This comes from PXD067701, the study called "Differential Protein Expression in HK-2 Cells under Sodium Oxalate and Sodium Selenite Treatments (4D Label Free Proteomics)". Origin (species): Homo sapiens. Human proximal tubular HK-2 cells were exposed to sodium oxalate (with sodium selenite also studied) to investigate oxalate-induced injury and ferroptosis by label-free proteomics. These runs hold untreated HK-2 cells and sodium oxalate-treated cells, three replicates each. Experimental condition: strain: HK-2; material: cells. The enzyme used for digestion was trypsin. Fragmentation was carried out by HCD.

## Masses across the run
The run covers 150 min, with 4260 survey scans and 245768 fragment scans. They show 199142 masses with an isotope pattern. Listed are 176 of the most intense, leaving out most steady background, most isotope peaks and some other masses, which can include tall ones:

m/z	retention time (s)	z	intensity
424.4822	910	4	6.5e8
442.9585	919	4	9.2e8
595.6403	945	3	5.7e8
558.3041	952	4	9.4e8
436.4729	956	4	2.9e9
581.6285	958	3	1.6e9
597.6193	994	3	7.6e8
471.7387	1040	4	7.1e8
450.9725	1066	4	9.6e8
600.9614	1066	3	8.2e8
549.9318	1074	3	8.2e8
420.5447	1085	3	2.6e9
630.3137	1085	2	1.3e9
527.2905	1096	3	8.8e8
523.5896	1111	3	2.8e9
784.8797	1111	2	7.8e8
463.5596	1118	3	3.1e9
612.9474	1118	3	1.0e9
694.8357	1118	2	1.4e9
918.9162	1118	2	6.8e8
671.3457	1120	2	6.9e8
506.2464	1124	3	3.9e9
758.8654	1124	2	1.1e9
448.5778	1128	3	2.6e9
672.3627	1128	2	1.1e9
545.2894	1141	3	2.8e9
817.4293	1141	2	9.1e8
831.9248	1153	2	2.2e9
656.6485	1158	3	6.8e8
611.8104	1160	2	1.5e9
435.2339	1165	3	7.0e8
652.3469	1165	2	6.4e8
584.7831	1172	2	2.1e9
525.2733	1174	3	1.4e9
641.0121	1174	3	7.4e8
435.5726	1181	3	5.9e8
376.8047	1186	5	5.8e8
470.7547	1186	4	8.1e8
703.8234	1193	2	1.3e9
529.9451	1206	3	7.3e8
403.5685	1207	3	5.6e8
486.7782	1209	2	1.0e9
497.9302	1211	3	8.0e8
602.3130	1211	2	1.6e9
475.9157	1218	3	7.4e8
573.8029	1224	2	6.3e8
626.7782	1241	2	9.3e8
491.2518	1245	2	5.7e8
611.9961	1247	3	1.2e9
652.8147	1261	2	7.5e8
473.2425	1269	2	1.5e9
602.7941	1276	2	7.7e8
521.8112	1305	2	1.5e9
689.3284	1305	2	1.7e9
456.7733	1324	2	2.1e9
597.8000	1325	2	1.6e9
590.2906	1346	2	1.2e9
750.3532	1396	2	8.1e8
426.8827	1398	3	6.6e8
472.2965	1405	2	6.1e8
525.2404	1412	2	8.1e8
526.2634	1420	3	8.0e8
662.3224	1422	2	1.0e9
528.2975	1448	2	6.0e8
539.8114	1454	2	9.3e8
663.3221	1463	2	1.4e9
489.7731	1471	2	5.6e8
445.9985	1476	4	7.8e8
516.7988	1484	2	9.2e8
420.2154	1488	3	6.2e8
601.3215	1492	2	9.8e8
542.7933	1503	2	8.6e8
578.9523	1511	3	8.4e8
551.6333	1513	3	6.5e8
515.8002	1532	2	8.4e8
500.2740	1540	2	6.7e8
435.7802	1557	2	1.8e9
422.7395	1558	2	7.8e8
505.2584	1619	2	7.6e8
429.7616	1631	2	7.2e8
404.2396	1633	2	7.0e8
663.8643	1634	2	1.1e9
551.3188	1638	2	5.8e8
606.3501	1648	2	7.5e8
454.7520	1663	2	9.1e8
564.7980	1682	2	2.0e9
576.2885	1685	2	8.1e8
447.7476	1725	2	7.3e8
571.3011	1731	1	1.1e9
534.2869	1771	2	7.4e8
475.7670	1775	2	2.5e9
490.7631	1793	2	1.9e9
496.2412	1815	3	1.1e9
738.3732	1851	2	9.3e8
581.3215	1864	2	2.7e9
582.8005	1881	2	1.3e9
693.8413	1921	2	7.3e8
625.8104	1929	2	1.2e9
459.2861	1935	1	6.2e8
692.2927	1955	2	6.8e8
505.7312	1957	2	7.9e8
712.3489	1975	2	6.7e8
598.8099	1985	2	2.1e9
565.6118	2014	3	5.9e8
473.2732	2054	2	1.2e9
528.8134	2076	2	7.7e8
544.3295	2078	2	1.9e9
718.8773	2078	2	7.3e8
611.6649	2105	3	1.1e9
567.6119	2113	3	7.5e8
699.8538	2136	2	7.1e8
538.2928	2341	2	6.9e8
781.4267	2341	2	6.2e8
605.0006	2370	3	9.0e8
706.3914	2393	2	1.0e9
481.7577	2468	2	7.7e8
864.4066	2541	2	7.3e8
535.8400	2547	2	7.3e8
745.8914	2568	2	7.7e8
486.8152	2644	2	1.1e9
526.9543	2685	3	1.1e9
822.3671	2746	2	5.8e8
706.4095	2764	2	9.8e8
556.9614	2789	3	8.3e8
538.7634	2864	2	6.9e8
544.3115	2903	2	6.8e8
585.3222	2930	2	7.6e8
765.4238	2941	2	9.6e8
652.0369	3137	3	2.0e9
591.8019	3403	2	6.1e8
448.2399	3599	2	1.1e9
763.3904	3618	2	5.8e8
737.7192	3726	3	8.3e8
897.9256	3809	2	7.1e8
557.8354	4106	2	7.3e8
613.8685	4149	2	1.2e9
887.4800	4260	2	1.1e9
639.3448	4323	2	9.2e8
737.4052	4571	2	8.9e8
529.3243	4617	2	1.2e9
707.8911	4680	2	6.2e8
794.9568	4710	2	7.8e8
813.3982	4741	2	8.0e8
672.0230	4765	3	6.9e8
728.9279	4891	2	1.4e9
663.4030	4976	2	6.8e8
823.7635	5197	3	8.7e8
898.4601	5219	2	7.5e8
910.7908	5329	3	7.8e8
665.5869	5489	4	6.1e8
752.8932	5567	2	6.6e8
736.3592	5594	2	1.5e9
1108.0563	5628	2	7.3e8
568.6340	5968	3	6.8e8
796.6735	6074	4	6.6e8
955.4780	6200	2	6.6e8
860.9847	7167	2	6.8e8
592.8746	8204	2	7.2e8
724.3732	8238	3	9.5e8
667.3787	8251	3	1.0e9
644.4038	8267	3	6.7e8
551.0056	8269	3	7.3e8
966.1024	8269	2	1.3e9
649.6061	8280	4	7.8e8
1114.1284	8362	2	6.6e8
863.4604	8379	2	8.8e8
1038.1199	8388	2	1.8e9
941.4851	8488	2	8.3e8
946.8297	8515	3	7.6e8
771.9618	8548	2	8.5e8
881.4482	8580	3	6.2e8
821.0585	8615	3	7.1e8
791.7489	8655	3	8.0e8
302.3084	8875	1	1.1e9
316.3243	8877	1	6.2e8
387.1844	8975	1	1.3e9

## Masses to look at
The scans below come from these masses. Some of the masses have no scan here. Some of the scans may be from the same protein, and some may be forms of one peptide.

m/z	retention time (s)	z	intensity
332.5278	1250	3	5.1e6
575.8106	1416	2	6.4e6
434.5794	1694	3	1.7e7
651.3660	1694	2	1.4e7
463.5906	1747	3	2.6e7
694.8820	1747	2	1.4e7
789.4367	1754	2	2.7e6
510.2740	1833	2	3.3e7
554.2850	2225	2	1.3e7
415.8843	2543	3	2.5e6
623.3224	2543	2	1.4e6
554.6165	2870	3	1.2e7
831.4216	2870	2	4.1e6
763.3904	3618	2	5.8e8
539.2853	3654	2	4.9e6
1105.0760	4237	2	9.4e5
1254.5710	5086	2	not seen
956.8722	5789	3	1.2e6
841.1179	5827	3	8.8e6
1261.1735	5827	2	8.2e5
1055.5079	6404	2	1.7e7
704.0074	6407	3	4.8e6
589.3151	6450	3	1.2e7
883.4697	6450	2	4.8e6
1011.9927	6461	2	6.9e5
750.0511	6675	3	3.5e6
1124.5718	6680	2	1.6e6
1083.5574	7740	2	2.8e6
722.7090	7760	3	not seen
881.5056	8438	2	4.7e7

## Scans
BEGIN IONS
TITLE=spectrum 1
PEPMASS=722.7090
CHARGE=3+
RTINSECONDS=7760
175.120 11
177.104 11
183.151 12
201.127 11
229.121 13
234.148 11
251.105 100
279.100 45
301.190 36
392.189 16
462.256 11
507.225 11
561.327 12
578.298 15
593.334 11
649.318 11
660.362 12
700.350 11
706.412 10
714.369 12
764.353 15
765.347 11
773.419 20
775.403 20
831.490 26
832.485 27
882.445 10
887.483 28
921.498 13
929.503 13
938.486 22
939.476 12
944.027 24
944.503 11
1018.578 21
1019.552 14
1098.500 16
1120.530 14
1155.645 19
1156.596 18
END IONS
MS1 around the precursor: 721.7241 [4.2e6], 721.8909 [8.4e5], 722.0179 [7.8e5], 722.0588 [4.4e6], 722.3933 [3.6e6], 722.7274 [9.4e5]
Sequence: APEVPVISGAFC(cam)YDVVLDSK
Confidence: 0.90
Other possibilities: nothing close
Explained peaks: 234.148 is y2, 462.256 is y4, 561.327 is y5, 593.334 is b6, 706.412 is b7, 921.498 is b10, 938.486 is y8, 1098.500 is y9

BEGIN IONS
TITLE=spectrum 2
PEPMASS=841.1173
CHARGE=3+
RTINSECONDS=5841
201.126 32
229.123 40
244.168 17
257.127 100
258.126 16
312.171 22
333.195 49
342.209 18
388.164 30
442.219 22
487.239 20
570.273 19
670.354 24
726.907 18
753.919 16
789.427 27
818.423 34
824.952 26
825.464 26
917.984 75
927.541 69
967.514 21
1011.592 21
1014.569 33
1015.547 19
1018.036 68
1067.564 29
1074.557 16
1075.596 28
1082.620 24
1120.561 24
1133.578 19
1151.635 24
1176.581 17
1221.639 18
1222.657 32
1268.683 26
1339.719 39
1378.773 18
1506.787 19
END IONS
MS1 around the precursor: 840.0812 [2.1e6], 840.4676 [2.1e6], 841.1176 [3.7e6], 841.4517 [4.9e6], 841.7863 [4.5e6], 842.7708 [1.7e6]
Sequence: AGQMVTVWAAGAGVAHSPPSTLVWK
Confidence: 0.99
Other possibilities: nothing close
Explained peaks: 201.126 is int. VT, 257.127 is b3, 258.126 is int. WA, 333.195 is y2, 388.164 is b4, 487.239 is b5, 570.273 is b6-H2O, 753.919 is y15 2+, 789.427 is y16 2+, 824.952 is y17 2+, 917.984 is y18 2+, 927.541 is y8, 967.514 is y19 2+, 1014.569 is y9, 1018.036 is y20 2+, 1067.564 is y21 2+, 1151.635 is y10, 1222.657 is y11, 1378.773 is y13, 1506.787 is y15

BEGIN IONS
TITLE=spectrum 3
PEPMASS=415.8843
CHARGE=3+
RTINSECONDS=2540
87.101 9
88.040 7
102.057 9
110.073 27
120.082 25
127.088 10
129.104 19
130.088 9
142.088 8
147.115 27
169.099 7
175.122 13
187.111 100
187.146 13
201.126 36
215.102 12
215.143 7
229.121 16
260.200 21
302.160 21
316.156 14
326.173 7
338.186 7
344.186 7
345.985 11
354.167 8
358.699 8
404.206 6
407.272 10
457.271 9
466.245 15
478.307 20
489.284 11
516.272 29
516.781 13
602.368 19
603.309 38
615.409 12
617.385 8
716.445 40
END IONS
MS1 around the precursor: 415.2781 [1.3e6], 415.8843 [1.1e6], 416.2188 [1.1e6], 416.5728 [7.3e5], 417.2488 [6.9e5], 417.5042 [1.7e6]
Sequence: DVSDLLHQYR
Confidence: 0.99
Other possibilities: nothing close
Explained peaks: 88.040 is a1, 110.073 is imm(H), 175.122 is y1, 187.111 is a2, 201.126 is int. DL-CO, 215.102 is b2, 229.121 is int. DL, 302.160 is y4 2+, 316.156 is int. SDL, 338.186 is y2, 358.699 is y5 2+, 466.245 is y3, 516.272 is y8 2+, 603.309 is y4

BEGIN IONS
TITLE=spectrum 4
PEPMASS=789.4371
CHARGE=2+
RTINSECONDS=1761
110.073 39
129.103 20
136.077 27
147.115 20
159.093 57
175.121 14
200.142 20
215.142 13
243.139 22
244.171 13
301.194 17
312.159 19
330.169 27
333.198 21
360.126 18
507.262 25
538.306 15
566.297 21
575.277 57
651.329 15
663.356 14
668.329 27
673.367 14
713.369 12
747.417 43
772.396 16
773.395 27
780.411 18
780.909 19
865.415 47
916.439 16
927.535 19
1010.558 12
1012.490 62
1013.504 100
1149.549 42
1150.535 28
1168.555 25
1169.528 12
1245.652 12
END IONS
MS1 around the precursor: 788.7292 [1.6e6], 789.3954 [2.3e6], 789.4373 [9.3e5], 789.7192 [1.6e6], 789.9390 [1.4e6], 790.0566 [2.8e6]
Sequence: no peptide assigned

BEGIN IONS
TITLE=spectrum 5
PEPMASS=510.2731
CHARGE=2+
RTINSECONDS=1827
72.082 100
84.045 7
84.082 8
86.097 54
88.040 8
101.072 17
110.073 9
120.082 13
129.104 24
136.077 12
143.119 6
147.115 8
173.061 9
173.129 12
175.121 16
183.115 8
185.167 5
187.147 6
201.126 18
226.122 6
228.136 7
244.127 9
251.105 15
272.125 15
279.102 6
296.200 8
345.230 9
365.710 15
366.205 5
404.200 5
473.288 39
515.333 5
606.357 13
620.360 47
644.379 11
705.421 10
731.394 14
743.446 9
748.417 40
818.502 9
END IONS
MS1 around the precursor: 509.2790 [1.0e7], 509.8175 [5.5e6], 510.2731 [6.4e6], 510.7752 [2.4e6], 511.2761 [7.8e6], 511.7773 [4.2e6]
Sequence: DGVQFGAGIR
Confidence: 0.99
Other possibilities: nothing close
Explained peaks: 72.082 is imm(V), 84.045 is imm(Q-NH3), 86.097 is imm(L/I), 88.040 is a1, 101.072 is imm(Q), 120.082 is imm(F), 173.061 is b2, 175.121 is y1, 228.136 is int. VQ, 272.125 is b3, 345.230 is y3, 366.205 is y7-NH3 2+, 404.200 is int. QFGA, 473.288 is y5, 620.360 is y6, 731.394 is y7-NH3, 748.417 is y7

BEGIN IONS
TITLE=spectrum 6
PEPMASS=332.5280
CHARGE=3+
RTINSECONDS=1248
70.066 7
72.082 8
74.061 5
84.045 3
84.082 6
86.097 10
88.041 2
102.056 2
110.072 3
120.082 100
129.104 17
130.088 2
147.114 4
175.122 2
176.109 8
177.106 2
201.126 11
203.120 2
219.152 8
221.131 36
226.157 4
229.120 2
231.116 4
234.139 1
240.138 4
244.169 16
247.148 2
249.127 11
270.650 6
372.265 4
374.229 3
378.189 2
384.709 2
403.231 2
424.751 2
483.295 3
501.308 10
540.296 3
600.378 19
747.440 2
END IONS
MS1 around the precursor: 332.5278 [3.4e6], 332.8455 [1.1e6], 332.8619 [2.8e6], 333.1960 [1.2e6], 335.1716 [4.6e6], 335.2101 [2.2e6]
Sequence: FTFVEKPK
Confidence: 0.99
Other possibilities: nothing close
Explained peaks: 70.066 is imm(P), 72.082 is imm(V), 74.061 is y1 2+, 84.045 is imm(E-H2O), 84.082 is imm(K-NH3), 102.056 is imm(E), 120.082 is imm(F), 129.104 is y1-H2O, 130.088 is y1-NH3, 147.114 is y1, 201.126 is int. VE-CO, 219.152 is int. FV-CO, 221.131 is a2, 226.157 is y2-H2O, 229.120 is int. VE, 231.116 is b2-H2O, 244.169 is y2, 247.148 is int. FV, 249.127 is b2, 372.265 is y3, 374.229 is y6 2+, 378.189 is b3-H2O, 424.751 is y7 2+, 483.295 is y4-H2O, 501.308 is y4, 600.378 is y5

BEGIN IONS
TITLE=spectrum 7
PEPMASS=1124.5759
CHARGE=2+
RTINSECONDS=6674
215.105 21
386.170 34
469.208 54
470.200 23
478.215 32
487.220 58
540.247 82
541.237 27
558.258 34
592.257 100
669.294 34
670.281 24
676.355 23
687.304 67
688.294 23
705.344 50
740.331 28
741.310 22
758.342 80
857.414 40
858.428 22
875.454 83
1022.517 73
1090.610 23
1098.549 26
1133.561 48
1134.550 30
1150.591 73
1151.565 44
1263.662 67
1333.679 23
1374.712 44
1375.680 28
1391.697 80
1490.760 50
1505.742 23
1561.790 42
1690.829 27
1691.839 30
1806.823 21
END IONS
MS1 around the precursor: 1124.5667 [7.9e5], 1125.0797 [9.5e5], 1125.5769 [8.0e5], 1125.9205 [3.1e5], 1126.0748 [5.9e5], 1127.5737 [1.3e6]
Sequence: (ac)-TANGTAEAVQIQFGLINC(cam)GNK
Confidence: 0.99
Other possibilities: nothing close
Explained peaks: 215.105 is b2, 386.170 is b4, 469.208 is b5-H2O, 470.200 is b5-NH3, 478.215 is y4, 487.220 is b5, 540.247 is b6-H2O, 541.237 is b6-NH3, 558.258 is b6, 592.257 is y5, 669.294 is b7-H2O, 670.281 is b7-NH3, 687.304 is b7, 705.344 is y6, 740.331 is b8-H2O, 741.310 is b8-NH3, 758.342 is b8, 857.414 is b9, 858.428 is y8-NH3, 875.454 is y8, 1022.517 is y9, 1098.549 is b11, 1133.561 is y10-NH3, 1150.591 is y10, 1263.662 is y11, 1374.712 is y12-NH3

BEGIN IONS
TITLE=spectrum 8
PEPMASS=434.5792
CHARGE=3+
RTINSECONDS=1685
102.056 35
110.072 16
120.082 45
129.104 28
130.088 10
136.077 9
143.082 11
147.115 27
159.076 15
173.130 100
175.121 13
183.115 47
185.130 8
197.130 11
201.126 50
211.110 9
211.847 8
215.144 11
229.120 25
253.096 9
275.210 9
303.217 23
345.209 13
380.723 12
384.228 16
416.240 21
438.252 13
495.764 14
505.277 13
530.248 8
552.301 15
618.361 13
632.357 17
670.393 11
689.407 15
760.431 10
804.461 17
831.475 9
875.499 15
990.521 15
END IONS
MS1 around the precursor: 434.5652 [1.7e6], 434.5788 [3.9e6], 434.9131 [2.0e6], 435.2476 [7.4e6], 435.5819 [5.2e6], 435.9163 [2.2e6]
Sequence: EVELAAALSDKR
Confidence: 0.99
Other possibilities: nothing close
Explained peaks: 102.056 is a1, 175.121 is y1, 201.126 is a2, 211.110 is b2-H2O, 229.120 is b2, 303.217 is y2, 380.723 is y7 2+, 416.240 is y8 2+, 505.277 is y4, 618.361 is y5, 689.407 is y6, 760.431 is y7, 831.475 is y8

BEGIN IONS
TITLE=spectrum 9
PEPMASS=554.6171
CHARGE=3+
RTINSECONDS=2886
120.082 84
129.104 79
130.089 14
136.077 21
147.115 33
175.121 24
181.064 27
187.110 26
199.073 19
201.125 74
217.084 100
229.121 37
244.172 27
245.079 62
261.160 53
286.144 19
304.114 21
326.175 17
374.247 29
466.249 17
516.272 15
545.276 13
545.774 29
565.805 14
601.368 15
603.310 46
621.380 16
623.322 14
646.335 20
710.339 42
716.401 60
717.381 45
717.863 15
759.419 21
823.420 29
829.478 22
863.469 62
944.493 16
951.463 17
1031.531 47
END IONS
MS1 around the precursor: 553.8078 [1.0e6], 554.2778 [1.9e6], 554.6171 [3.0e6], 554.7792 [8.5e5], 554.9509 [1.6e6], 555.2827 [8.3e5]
Compared with scan 3, this peptide measures about 416.20 Da heavier. The peaks in common include scan 3's y1, y3, y4 and y8 2+.
Sequence: VESTDVSDLLHQYR
Confidence: 0.99
Other possibilities: nothing close
Explained peaks: 136.077 is imm(Y), 175.121 is y1, 201.125 is a2, 229.121 is b2, 466.249 is y3, 516.272 is y8 2+, 565.805 is y9 2+, 603.310 is y4, 623.322 is y10 2+, 716.401 is y5, 829.478 is y6, 944.493 is y7, 1031.531 is y8

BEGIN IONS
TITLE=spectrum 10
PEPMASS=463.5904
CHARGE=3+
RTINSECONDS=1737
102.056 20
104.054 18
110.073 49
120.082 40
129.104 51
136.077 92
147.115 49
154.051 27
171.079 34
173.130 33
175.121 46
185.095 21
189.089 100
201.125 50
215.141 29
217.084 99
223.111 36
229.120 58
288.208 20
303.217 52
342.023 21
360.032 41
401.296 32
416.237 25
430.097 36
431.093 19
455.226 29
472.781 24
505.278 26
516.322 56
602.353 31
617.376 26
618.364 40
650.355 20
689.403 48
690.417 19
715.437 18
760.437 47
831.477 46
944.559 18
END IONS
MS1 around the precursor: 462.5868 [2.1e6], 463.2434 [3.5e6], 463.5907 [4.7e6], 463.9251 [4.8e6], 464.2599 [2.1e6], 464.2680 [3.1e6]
Compared with scan 8, the neutral mass is about 87.03 Da heavier. Shared peaks include scan 8's y1, y2, y4, y5, y6, y7, y8 and y8 2+.
Sequence: SEVELAAALSDKR
Confidence: 0.99
Other possibilities: nothing close
Explained peaks: 102.056 is imm(E), 175.121 is y1, 189.089 is a2, 217.084 is b2, 303.217 is y2, 416.237 is y8 2+, 472.781 is y9 2+, 505.278 is y4, 618.364 is y5, 689.403 is y6, 760.437 is y7, 831.477 is y8, 944.559 is y9

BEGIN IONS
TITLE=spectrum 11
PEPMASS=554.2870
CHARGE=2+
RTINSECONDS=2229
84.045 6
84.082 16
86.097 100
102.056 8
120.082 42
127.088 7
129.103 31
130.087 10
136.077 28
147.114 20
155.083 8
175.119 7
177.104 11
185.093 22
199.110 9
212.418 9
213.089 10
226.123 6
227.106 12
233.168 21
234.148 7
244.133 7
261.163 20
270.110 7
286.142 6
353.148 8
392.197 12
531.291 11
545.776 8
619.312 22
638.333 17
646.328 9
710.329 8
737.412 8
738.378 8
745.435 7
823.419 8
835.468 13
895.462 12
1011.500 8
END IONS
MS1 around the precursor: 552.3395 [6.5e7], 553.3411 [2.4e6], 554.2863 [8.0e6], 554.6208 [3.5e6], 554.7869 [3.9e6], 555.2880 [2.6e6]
Sequence: DPGTVFVMNK
Confidence: 0.99
Other possibilities: nothing close
Explained peaks: 84.082 is imm(K-NH3), 120.082 is imm(F), 129.103 is y1-H2O, 130.087 is y1-NH3, 147.114 is y1, 185.093 is a2, 213.089 is b2, 244.133 is y2-NH3, 270.110 is b3, 353.148 is b4-H2O, 392.197 is y3, 545.776 is parent-NH3 2+, 638.333 is y5, 737.412 is y6, 895.462 is y8

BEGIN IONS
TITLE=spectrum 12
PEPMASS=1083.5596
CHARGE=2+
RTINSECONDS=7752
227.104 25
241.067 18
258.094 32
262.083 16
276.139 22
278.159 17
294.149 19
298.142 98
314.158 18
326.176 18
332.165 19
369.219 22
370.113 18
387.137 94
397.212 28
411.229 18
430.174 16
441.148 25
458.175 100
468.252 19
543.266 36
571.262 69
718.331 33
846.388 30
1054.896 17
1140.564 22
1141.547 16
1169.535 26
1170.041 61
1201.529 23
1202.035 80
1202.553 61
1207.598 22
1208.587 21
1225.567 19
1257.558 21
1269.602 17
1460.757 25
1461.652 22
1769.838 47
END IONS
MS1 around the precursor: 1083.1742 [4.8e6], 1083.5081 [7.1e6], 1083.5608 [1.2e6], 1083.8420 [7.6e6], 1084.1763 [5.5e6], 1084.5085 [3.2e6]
Sequence: APEVPVISGAFC(cam)YDVVLDSK
Confidence: 0.60
Other possibilities: nothing close
Explained peaks: 298.142 is b3, 397.212 is b4

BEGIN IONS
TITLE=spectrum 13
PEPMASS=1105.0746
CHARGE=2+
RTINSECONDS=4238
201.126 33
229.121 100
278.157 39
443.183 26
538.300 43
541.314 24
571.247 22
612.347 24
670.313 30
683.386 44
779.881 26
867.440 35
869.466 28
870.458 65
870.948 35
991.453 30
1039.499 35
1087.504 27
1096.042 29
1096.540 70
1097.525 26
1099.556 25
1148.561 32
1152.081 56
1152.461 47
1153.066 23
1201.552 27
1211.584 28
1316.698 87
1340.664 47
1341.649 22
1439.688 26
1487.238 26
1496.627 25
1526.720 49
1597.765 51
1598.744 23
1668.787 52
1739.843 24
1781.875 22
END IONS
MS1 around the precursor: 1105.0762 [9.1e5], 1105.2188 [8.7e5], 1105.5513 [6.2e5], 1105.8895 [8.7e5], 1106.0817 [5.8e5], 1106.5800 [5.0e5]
Sequence: KNGQLAASVETAGDSELFLMK
Confidence: 0.99
Other possibilities: nothing close
Explained peaks: 278.157 is y2, 538.300 is y4, 541.314 is b5, 612.347 is b6, 683.386 is b7, 779.881 is b16 2+, 867.440 is y7, 869.466 is b9, 1039.499 is y9, 1096.042 is parent-H2O 2+, 1096.540 is parent-NH3 2+, 1099.556 is b11, 1211.584 is y11, 1340.664 is y12, 1439.688 is y13, 1526.720 is y14, 1597.765 is y15, 1668.787 is y16, 1781.875 is y17

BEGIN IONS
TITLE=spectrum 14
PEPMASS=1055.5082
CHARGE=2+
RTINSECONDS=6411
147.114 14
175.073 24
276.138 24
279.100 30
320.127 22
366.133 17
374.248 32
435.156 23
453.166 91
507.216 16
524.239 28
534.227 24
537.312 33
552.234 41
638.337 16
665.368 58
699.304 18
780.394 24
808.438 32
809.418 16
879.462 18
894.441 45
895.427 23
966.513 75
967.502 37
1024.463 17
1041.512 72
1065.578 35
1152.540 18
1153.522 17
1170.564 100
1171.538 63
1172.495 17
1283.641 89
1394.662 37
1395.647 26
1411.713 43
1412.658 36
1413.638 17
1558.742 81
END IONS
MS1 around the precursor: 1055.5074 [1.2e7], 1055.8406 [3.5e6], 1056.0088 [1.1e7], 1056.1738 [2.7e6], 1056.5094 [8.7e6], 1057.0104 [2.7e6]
Sequence: SSYDVFQLEFNDGAYNIK
Confidence: 0.99
Other possibilities: nothing close
Explained peaks: 147.114 is y1, 175.073 is b2, 276.138 is int. FQ, 279.100 is int. YD, 320.127 is b3-H2O, 366.133 is int. SYD, 374.248 is y3, 435.156 is b4-H2O, 453.166 is b4, 524.239 is a5, 534.227 is b5-H2O, 537.312 is y4, 552.234 is b5, 665.368 is y6, 699.304 is b6, 780.394 is y7, 894.441 is y8, 1041.512 is y9, 1152.540 is y10-H2O, 1153.522 is y10-NH3, 1170.564 is y10, 1283.641 is y11, 1394.662 is y12-NH3, 1411.713 is y12

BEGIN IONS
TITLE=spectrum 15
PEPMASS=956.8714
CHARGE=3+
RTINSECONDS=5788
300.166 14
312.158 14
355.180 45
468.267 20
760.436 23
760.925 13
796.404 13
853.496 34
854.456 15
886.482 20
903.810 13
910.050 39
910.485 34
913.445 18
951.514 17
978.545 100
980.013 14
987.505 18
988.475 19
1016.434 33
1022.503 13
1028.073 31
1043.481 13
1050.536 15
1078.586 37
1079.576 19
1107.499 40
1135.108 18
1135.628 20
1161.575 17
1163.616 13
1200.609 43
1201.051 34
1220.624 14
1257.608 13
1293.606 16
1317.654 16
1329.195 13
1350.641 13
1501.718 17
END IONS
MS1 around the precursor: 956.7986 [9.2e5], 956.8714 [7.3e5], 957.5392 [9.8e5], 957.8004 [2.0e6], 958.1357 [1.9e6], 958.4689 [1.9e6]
Sequence: VLEEELTVHLSVPGDTILINNRPGPR
Confidence: 0.60
Other possibilities: nothing close
Explained peaks: 312.158 is y3-NH3, 796.404 is b7-H2O, 978.545 is y18 2+, 1028.073 is y19 2+, 1050.536 is b9, 1078.586 is y20 2+, 1135.108 is b21-H2O 2+, 1135.628 is a10, 1163.616 is b10

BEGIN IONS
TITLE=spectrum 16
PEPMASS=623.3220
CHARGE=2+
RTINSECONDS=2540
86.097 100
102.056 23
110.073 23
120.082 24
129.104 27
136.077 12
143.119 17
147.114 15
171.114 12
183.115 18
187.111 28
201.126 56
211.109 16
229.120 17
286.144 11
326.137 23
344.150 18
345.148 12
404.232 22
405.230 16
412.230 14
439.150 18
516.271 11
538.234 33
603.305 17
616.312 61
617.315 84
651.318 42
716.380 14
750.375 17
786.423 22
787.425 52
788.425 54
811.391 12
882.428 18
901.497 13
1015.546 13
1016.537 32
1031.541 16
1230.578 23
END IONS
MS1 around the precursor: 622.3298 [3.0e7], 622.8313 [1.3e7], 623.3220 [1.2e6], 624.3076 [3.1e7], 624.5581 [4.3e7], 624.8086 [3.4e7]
Sequence: DVSDLLHQYR
Confidence: 0.30
Other possibilities: nothing close
Explained peaks: 86.097 is imm(L/I), 110.073 is imm(H), 136.077 is imm(Y), 187.111 is a2, 516.271 is y8 2+, 603.305 is y4, 716.380 is y5, 1031.541 is y8

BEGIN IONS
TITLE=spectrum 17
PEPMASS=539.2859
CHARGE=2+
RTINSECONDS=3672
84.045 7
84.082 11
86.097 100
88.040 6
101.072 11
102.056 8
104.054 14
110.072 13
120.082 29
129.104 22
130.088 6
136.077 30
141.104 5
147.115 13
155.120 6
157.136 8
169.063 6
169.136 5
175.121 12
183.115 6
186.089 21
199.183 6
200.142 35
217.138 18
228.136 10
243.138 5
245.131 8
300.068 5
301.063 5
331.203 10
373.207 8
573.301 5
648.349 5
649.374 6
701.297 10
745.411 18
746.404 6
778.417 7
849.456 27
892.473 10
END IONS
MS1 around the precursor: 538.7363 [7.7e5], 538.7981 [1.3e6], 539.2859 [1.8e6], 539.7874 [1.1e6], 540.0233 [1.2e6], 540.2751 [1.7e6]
Sequence: GQFPWSSLR
Confidence: 0.98
Other possibilities: nothing close
Explained peaks: 84.045 is imm(Q-NH3), 86.097 is imm(L/I), 101.072 is imm(Q), 120.082 is imm(F), 169.063 is b2-NH3, 175.121 is y1, 186.089 is b2, 373.207 is y6 2+, 648.349 is y5, 745.411 is y6, 892.473 is y7

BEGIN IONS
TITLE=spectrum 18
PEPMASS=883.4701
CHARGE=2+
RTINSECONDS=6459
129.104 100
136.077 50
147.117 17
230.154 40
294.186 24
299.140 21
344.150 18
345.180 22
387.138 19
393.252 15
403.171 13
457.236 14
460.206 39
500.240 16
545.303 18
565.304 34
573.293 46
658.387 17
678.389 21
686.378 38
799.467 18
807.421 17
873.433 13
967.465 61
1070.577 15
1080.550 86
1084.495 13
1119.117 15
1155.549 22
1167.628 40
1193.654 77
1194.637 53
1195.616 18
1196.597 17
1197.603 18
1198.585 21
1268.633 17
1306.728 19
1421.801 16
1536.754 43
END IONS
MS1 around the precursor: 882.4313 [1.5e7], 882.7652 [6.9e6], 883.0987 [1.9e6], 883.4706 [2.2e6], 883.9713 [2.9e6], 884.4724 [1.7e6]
Sequence: TKDDIIIC(cam)EIGDVFK
Confidence: 0.99
Other possibilities: nothing close
Explained peaks: 129.104 is y1-H2O, 147.117 is y1, 230.154 is b2, 294.186 is y2, 344.150 is int. DDI, 345.180 is b3, 393.252 is y3, 403.171 is int. IC(cam)E, 457.236 is int. DDII, 460.206 is b4, 565.304 is y5, 573.293 is b5, 658.387 is a6, 678.389 is y6, 686.378 is b6, 799.467 is b7, 807.421 is y7, 967.465 is y8, 1080.550 is y9, 1193.654 is y10, 1306.728 is y11, 1536.754 is y13

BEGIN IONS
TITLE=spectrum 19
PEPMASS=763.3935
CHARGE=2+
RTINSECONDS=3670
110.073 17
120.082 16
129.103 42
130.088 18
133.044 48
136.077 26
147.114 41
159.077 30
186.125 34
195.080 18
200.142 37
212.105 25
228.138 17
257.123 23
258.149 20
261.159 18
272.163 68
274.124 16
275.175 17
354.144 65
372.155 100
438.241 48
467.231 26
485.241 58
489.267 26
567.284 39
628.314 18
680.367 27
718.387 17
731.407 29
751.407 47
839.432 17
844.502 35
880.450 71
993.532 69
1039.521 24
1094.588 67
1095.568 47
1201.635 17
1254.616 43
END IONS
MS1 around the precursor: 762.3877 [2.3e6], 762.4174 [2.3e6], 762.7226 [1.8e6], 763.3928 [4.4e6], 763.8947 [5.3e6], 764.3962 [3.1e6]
Sequence: AGQMVTVWAAGAGVAH
Confidence: 0.30
Other possibilities: GTLSSRFLMVDGDK, probability 0.05
Explained peaks for the leading candidate: 110.073 is imm(H), 257.123 is b3, 839.432 is y9, 1039.521 is y11

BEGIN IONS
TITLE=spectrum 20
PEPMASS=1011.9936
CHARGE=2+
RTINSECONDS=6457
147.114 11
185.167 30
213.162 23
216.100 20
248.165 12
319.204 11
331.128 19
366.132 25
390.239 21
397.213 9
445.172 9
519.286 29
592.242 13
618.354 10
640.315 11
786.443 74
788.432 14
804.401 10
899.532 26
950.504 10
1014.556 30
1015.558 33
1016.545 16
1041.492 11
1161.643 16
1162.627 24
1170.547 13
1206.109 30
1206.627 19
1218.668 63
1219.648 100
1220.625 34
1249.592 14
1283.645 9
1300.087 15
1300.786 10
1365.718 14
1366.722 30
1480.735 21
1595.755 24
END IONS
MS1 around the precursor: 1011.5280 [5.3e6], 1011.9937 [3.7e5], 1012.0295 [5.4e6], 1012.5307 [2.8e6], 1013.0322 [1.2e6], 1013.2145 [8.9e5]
Against scan 14, this peptide measures about 87.03 Da lighter. Recurring here: scan 14's y1, y9, y10 and y11. Shifted by that mass: scan 14's b4 to 366.132 (b3 here).
Sequence: SYDVFQLEFNDGAYNIK
Confidence: 0.80
Other possibilities: nothing close
Explained peaks: 147.114 is y1, 366.132 is b3, 1041.492 is y9, 1170.547 is y10, 1283.645 is y11

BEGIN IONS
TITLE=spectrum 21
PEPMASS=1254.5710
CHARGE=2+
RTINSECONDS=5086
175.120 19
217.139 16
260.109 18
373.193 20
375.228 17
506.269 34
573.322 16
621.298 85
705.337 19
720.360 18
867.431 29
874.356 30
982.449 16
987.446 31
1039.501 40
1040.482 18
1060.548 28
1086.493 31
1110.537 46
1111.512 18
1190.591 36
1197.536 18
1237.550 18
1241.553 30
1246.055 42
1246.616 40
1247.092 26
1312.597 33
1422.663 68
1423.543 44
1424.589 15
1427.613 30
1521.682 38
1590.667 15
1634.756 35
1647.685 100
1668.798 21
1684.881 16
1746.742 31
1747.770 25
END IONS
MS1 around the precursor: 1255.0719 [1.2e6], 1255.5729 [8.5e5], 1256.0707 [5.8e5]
Sequence: NGETYN(deam)GHLVSC(cam)DNWMNINLR
Confidence: 0.45
Other possibilities: N(deam)GETYNGHLVSC(cam)DNWMNINLR, probability 0.05
Explained peaks for the leading candidate: 175.120 is y1, 1060.548 is y8, 1086.493 is b10, 1197.536 is y20 2+, 1246.055 is parent-NH3 2+, 1521.682 is y12, 1634.756 is y13

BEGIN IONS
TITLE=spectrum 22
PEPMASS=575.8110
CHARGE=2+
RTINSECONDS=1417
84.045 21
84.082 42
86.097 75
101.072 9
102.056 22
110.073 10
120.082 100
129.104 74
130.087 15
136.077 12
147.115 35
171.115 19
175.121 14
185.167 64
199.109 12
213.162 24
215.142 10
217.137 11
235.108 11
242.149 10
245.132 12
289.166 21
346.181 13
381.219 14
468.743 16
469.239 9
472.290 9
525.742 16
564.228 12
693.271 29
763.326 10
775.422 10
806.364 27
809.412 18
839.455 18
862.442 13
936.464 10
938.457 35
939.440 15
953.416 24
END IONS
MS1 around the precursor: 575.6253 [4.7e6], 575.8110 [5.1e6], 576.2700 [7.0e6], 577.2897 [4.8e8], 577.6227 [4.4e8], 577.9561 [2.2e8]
Sequence: VLEGEEIAYK
Confidence: 0.80
Other possibilities: nothing close
Explained peaks: 84.045 is imm(E-H2O), 84.082 is imm(K-NH3), 86.097 is imm(L/I), 102.056 is imm(E), 129.104 is y1-H2O, 130.087 is y1-NH3, 136.077 is imm(Y), 147.115 is y1, 185.167 is a2, 213.162 is b2, 381.219 is y3, 809.412 is y7, 938.457 is y8

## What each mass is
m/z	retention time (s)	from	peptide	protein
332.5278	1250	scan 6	FTFVEKPK	SYNPO
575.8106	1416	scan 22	VLEGEEIAYK (uncertain)	LMNB2, if the peptide is right
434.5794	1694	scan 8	EVELAAALSDKR	LMNB2
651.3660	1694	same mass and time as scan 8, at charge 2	EVELAAALSDKR	LMNB2
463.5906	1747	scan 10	SEVELAAALSDKR	LMNB2
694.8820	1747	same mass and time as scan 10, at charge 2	SEVELAAALSDKR	LMNB2
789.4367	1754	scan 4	unlabelled	-
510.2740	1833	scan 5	DGVQFGAGIR	SAMM50
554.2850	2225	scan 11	DPGTVFVMNK	MRPL39
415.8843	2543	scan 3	DVSDLLHQYR	PSMB8
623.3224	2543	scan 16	DVSDLLHQYR (only a guess)	PSMB8, if the peptide is right
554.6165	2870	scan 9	VESTDVSDLLHQYR	PSMB8
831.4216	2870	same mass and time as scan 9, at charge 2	VESTDVSDLLHQYR	PSMB8
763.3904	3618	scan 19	AGQMVTVWAAGAGVAH (only a guess)	LMNB2, if the peptide is right
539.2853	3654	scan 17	GQFPWSSLR	SAMM50
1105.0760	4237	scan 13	KNGQLAASVETAGDSELFLMK	FSCN1
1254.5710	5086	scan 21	NGETYN(deam)GHLVSC(cam)DNWMNINLR (only a guess)	LSM4, if the peptide is right
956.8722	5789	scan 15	VLEEELTVHLSVPGDTILINNRPGPR (uncertain)	DDR1, if the peptide is right
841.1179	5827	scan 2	AGQMVTVWAAGAGVAHSPPSTLVWK	LMNB2
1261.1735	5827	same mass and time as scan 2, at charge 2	AGQMVTVWAAGAGVAHSPPSTLVWK	LMNB2
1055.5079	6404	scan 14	SSYDVFQLEFNDGAYNIK	FSCN1
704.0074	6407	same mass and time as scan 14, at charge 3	SSYDVFQLEFNDGAYNIK	FSCN1
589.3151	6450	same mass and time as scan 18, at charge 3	TKDDIIIC(cam)EIGDVFK	SAMM50
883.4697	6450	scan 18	TKDDIIIC(cam)EIGDVFK	SAMM50
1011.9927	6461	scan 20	SYDVFQLEFNDGAYNIK (uncertain)	FSCN1, if the peptide is right
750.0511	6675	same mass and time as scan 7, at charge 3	(ac)-TANGTAEAVQIQFGLINC(cam)GNK	FSCN1
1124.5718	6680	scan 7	(ac)-TANGTAEAVQIQFGLINC(cam)GNK	FSCN1
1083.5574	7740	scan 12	APEVPVISGAFC(cam)YDVVLDSK (uncertain)	MRPL39, if the peptide is right
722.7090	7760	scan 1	APEVPVISGAFC(cam)YDVVLDSK	MRPL39
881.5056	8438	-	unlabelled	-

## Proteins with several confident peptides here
- Scans 1 and 11: 2 peptides of Large ribosomal subunit protein mL39 (MRPL39, Q9NYK5). These scans cover residues 74-83 and 169-188 of its 338 residues. Scan 12 may belong here too.
- Scans 2, 8 and 10: 3 peptides of Lamin-B2 (LMNB2, Q03252). These scans cover residues 159-171 and 525-549 of its 620 residues. Scans 19 and 22 may belong here too.
- Scans 3 and 9: 2 peptides of Proteasome subunit beta type-8 (PSMB8, P28062). These scans cover residues 259-272 of its 276 residues. Scan 16 may belong here too.
- Scans 5, 17 and 18: 3 peptides of Sorting and assembly machinery component 50 homolog (SAMM50, Q9Y512). These scans cover residues 58-72, 197-205 and 458-467 of its 469 residues.
- Scans 7, 13 and 14: 3 peptides of Fascin (FSCN1, Q16658). These scans cover residues 2-22, 359-379 and 409-426 of its 493 residues. Scan 20 may belong here too.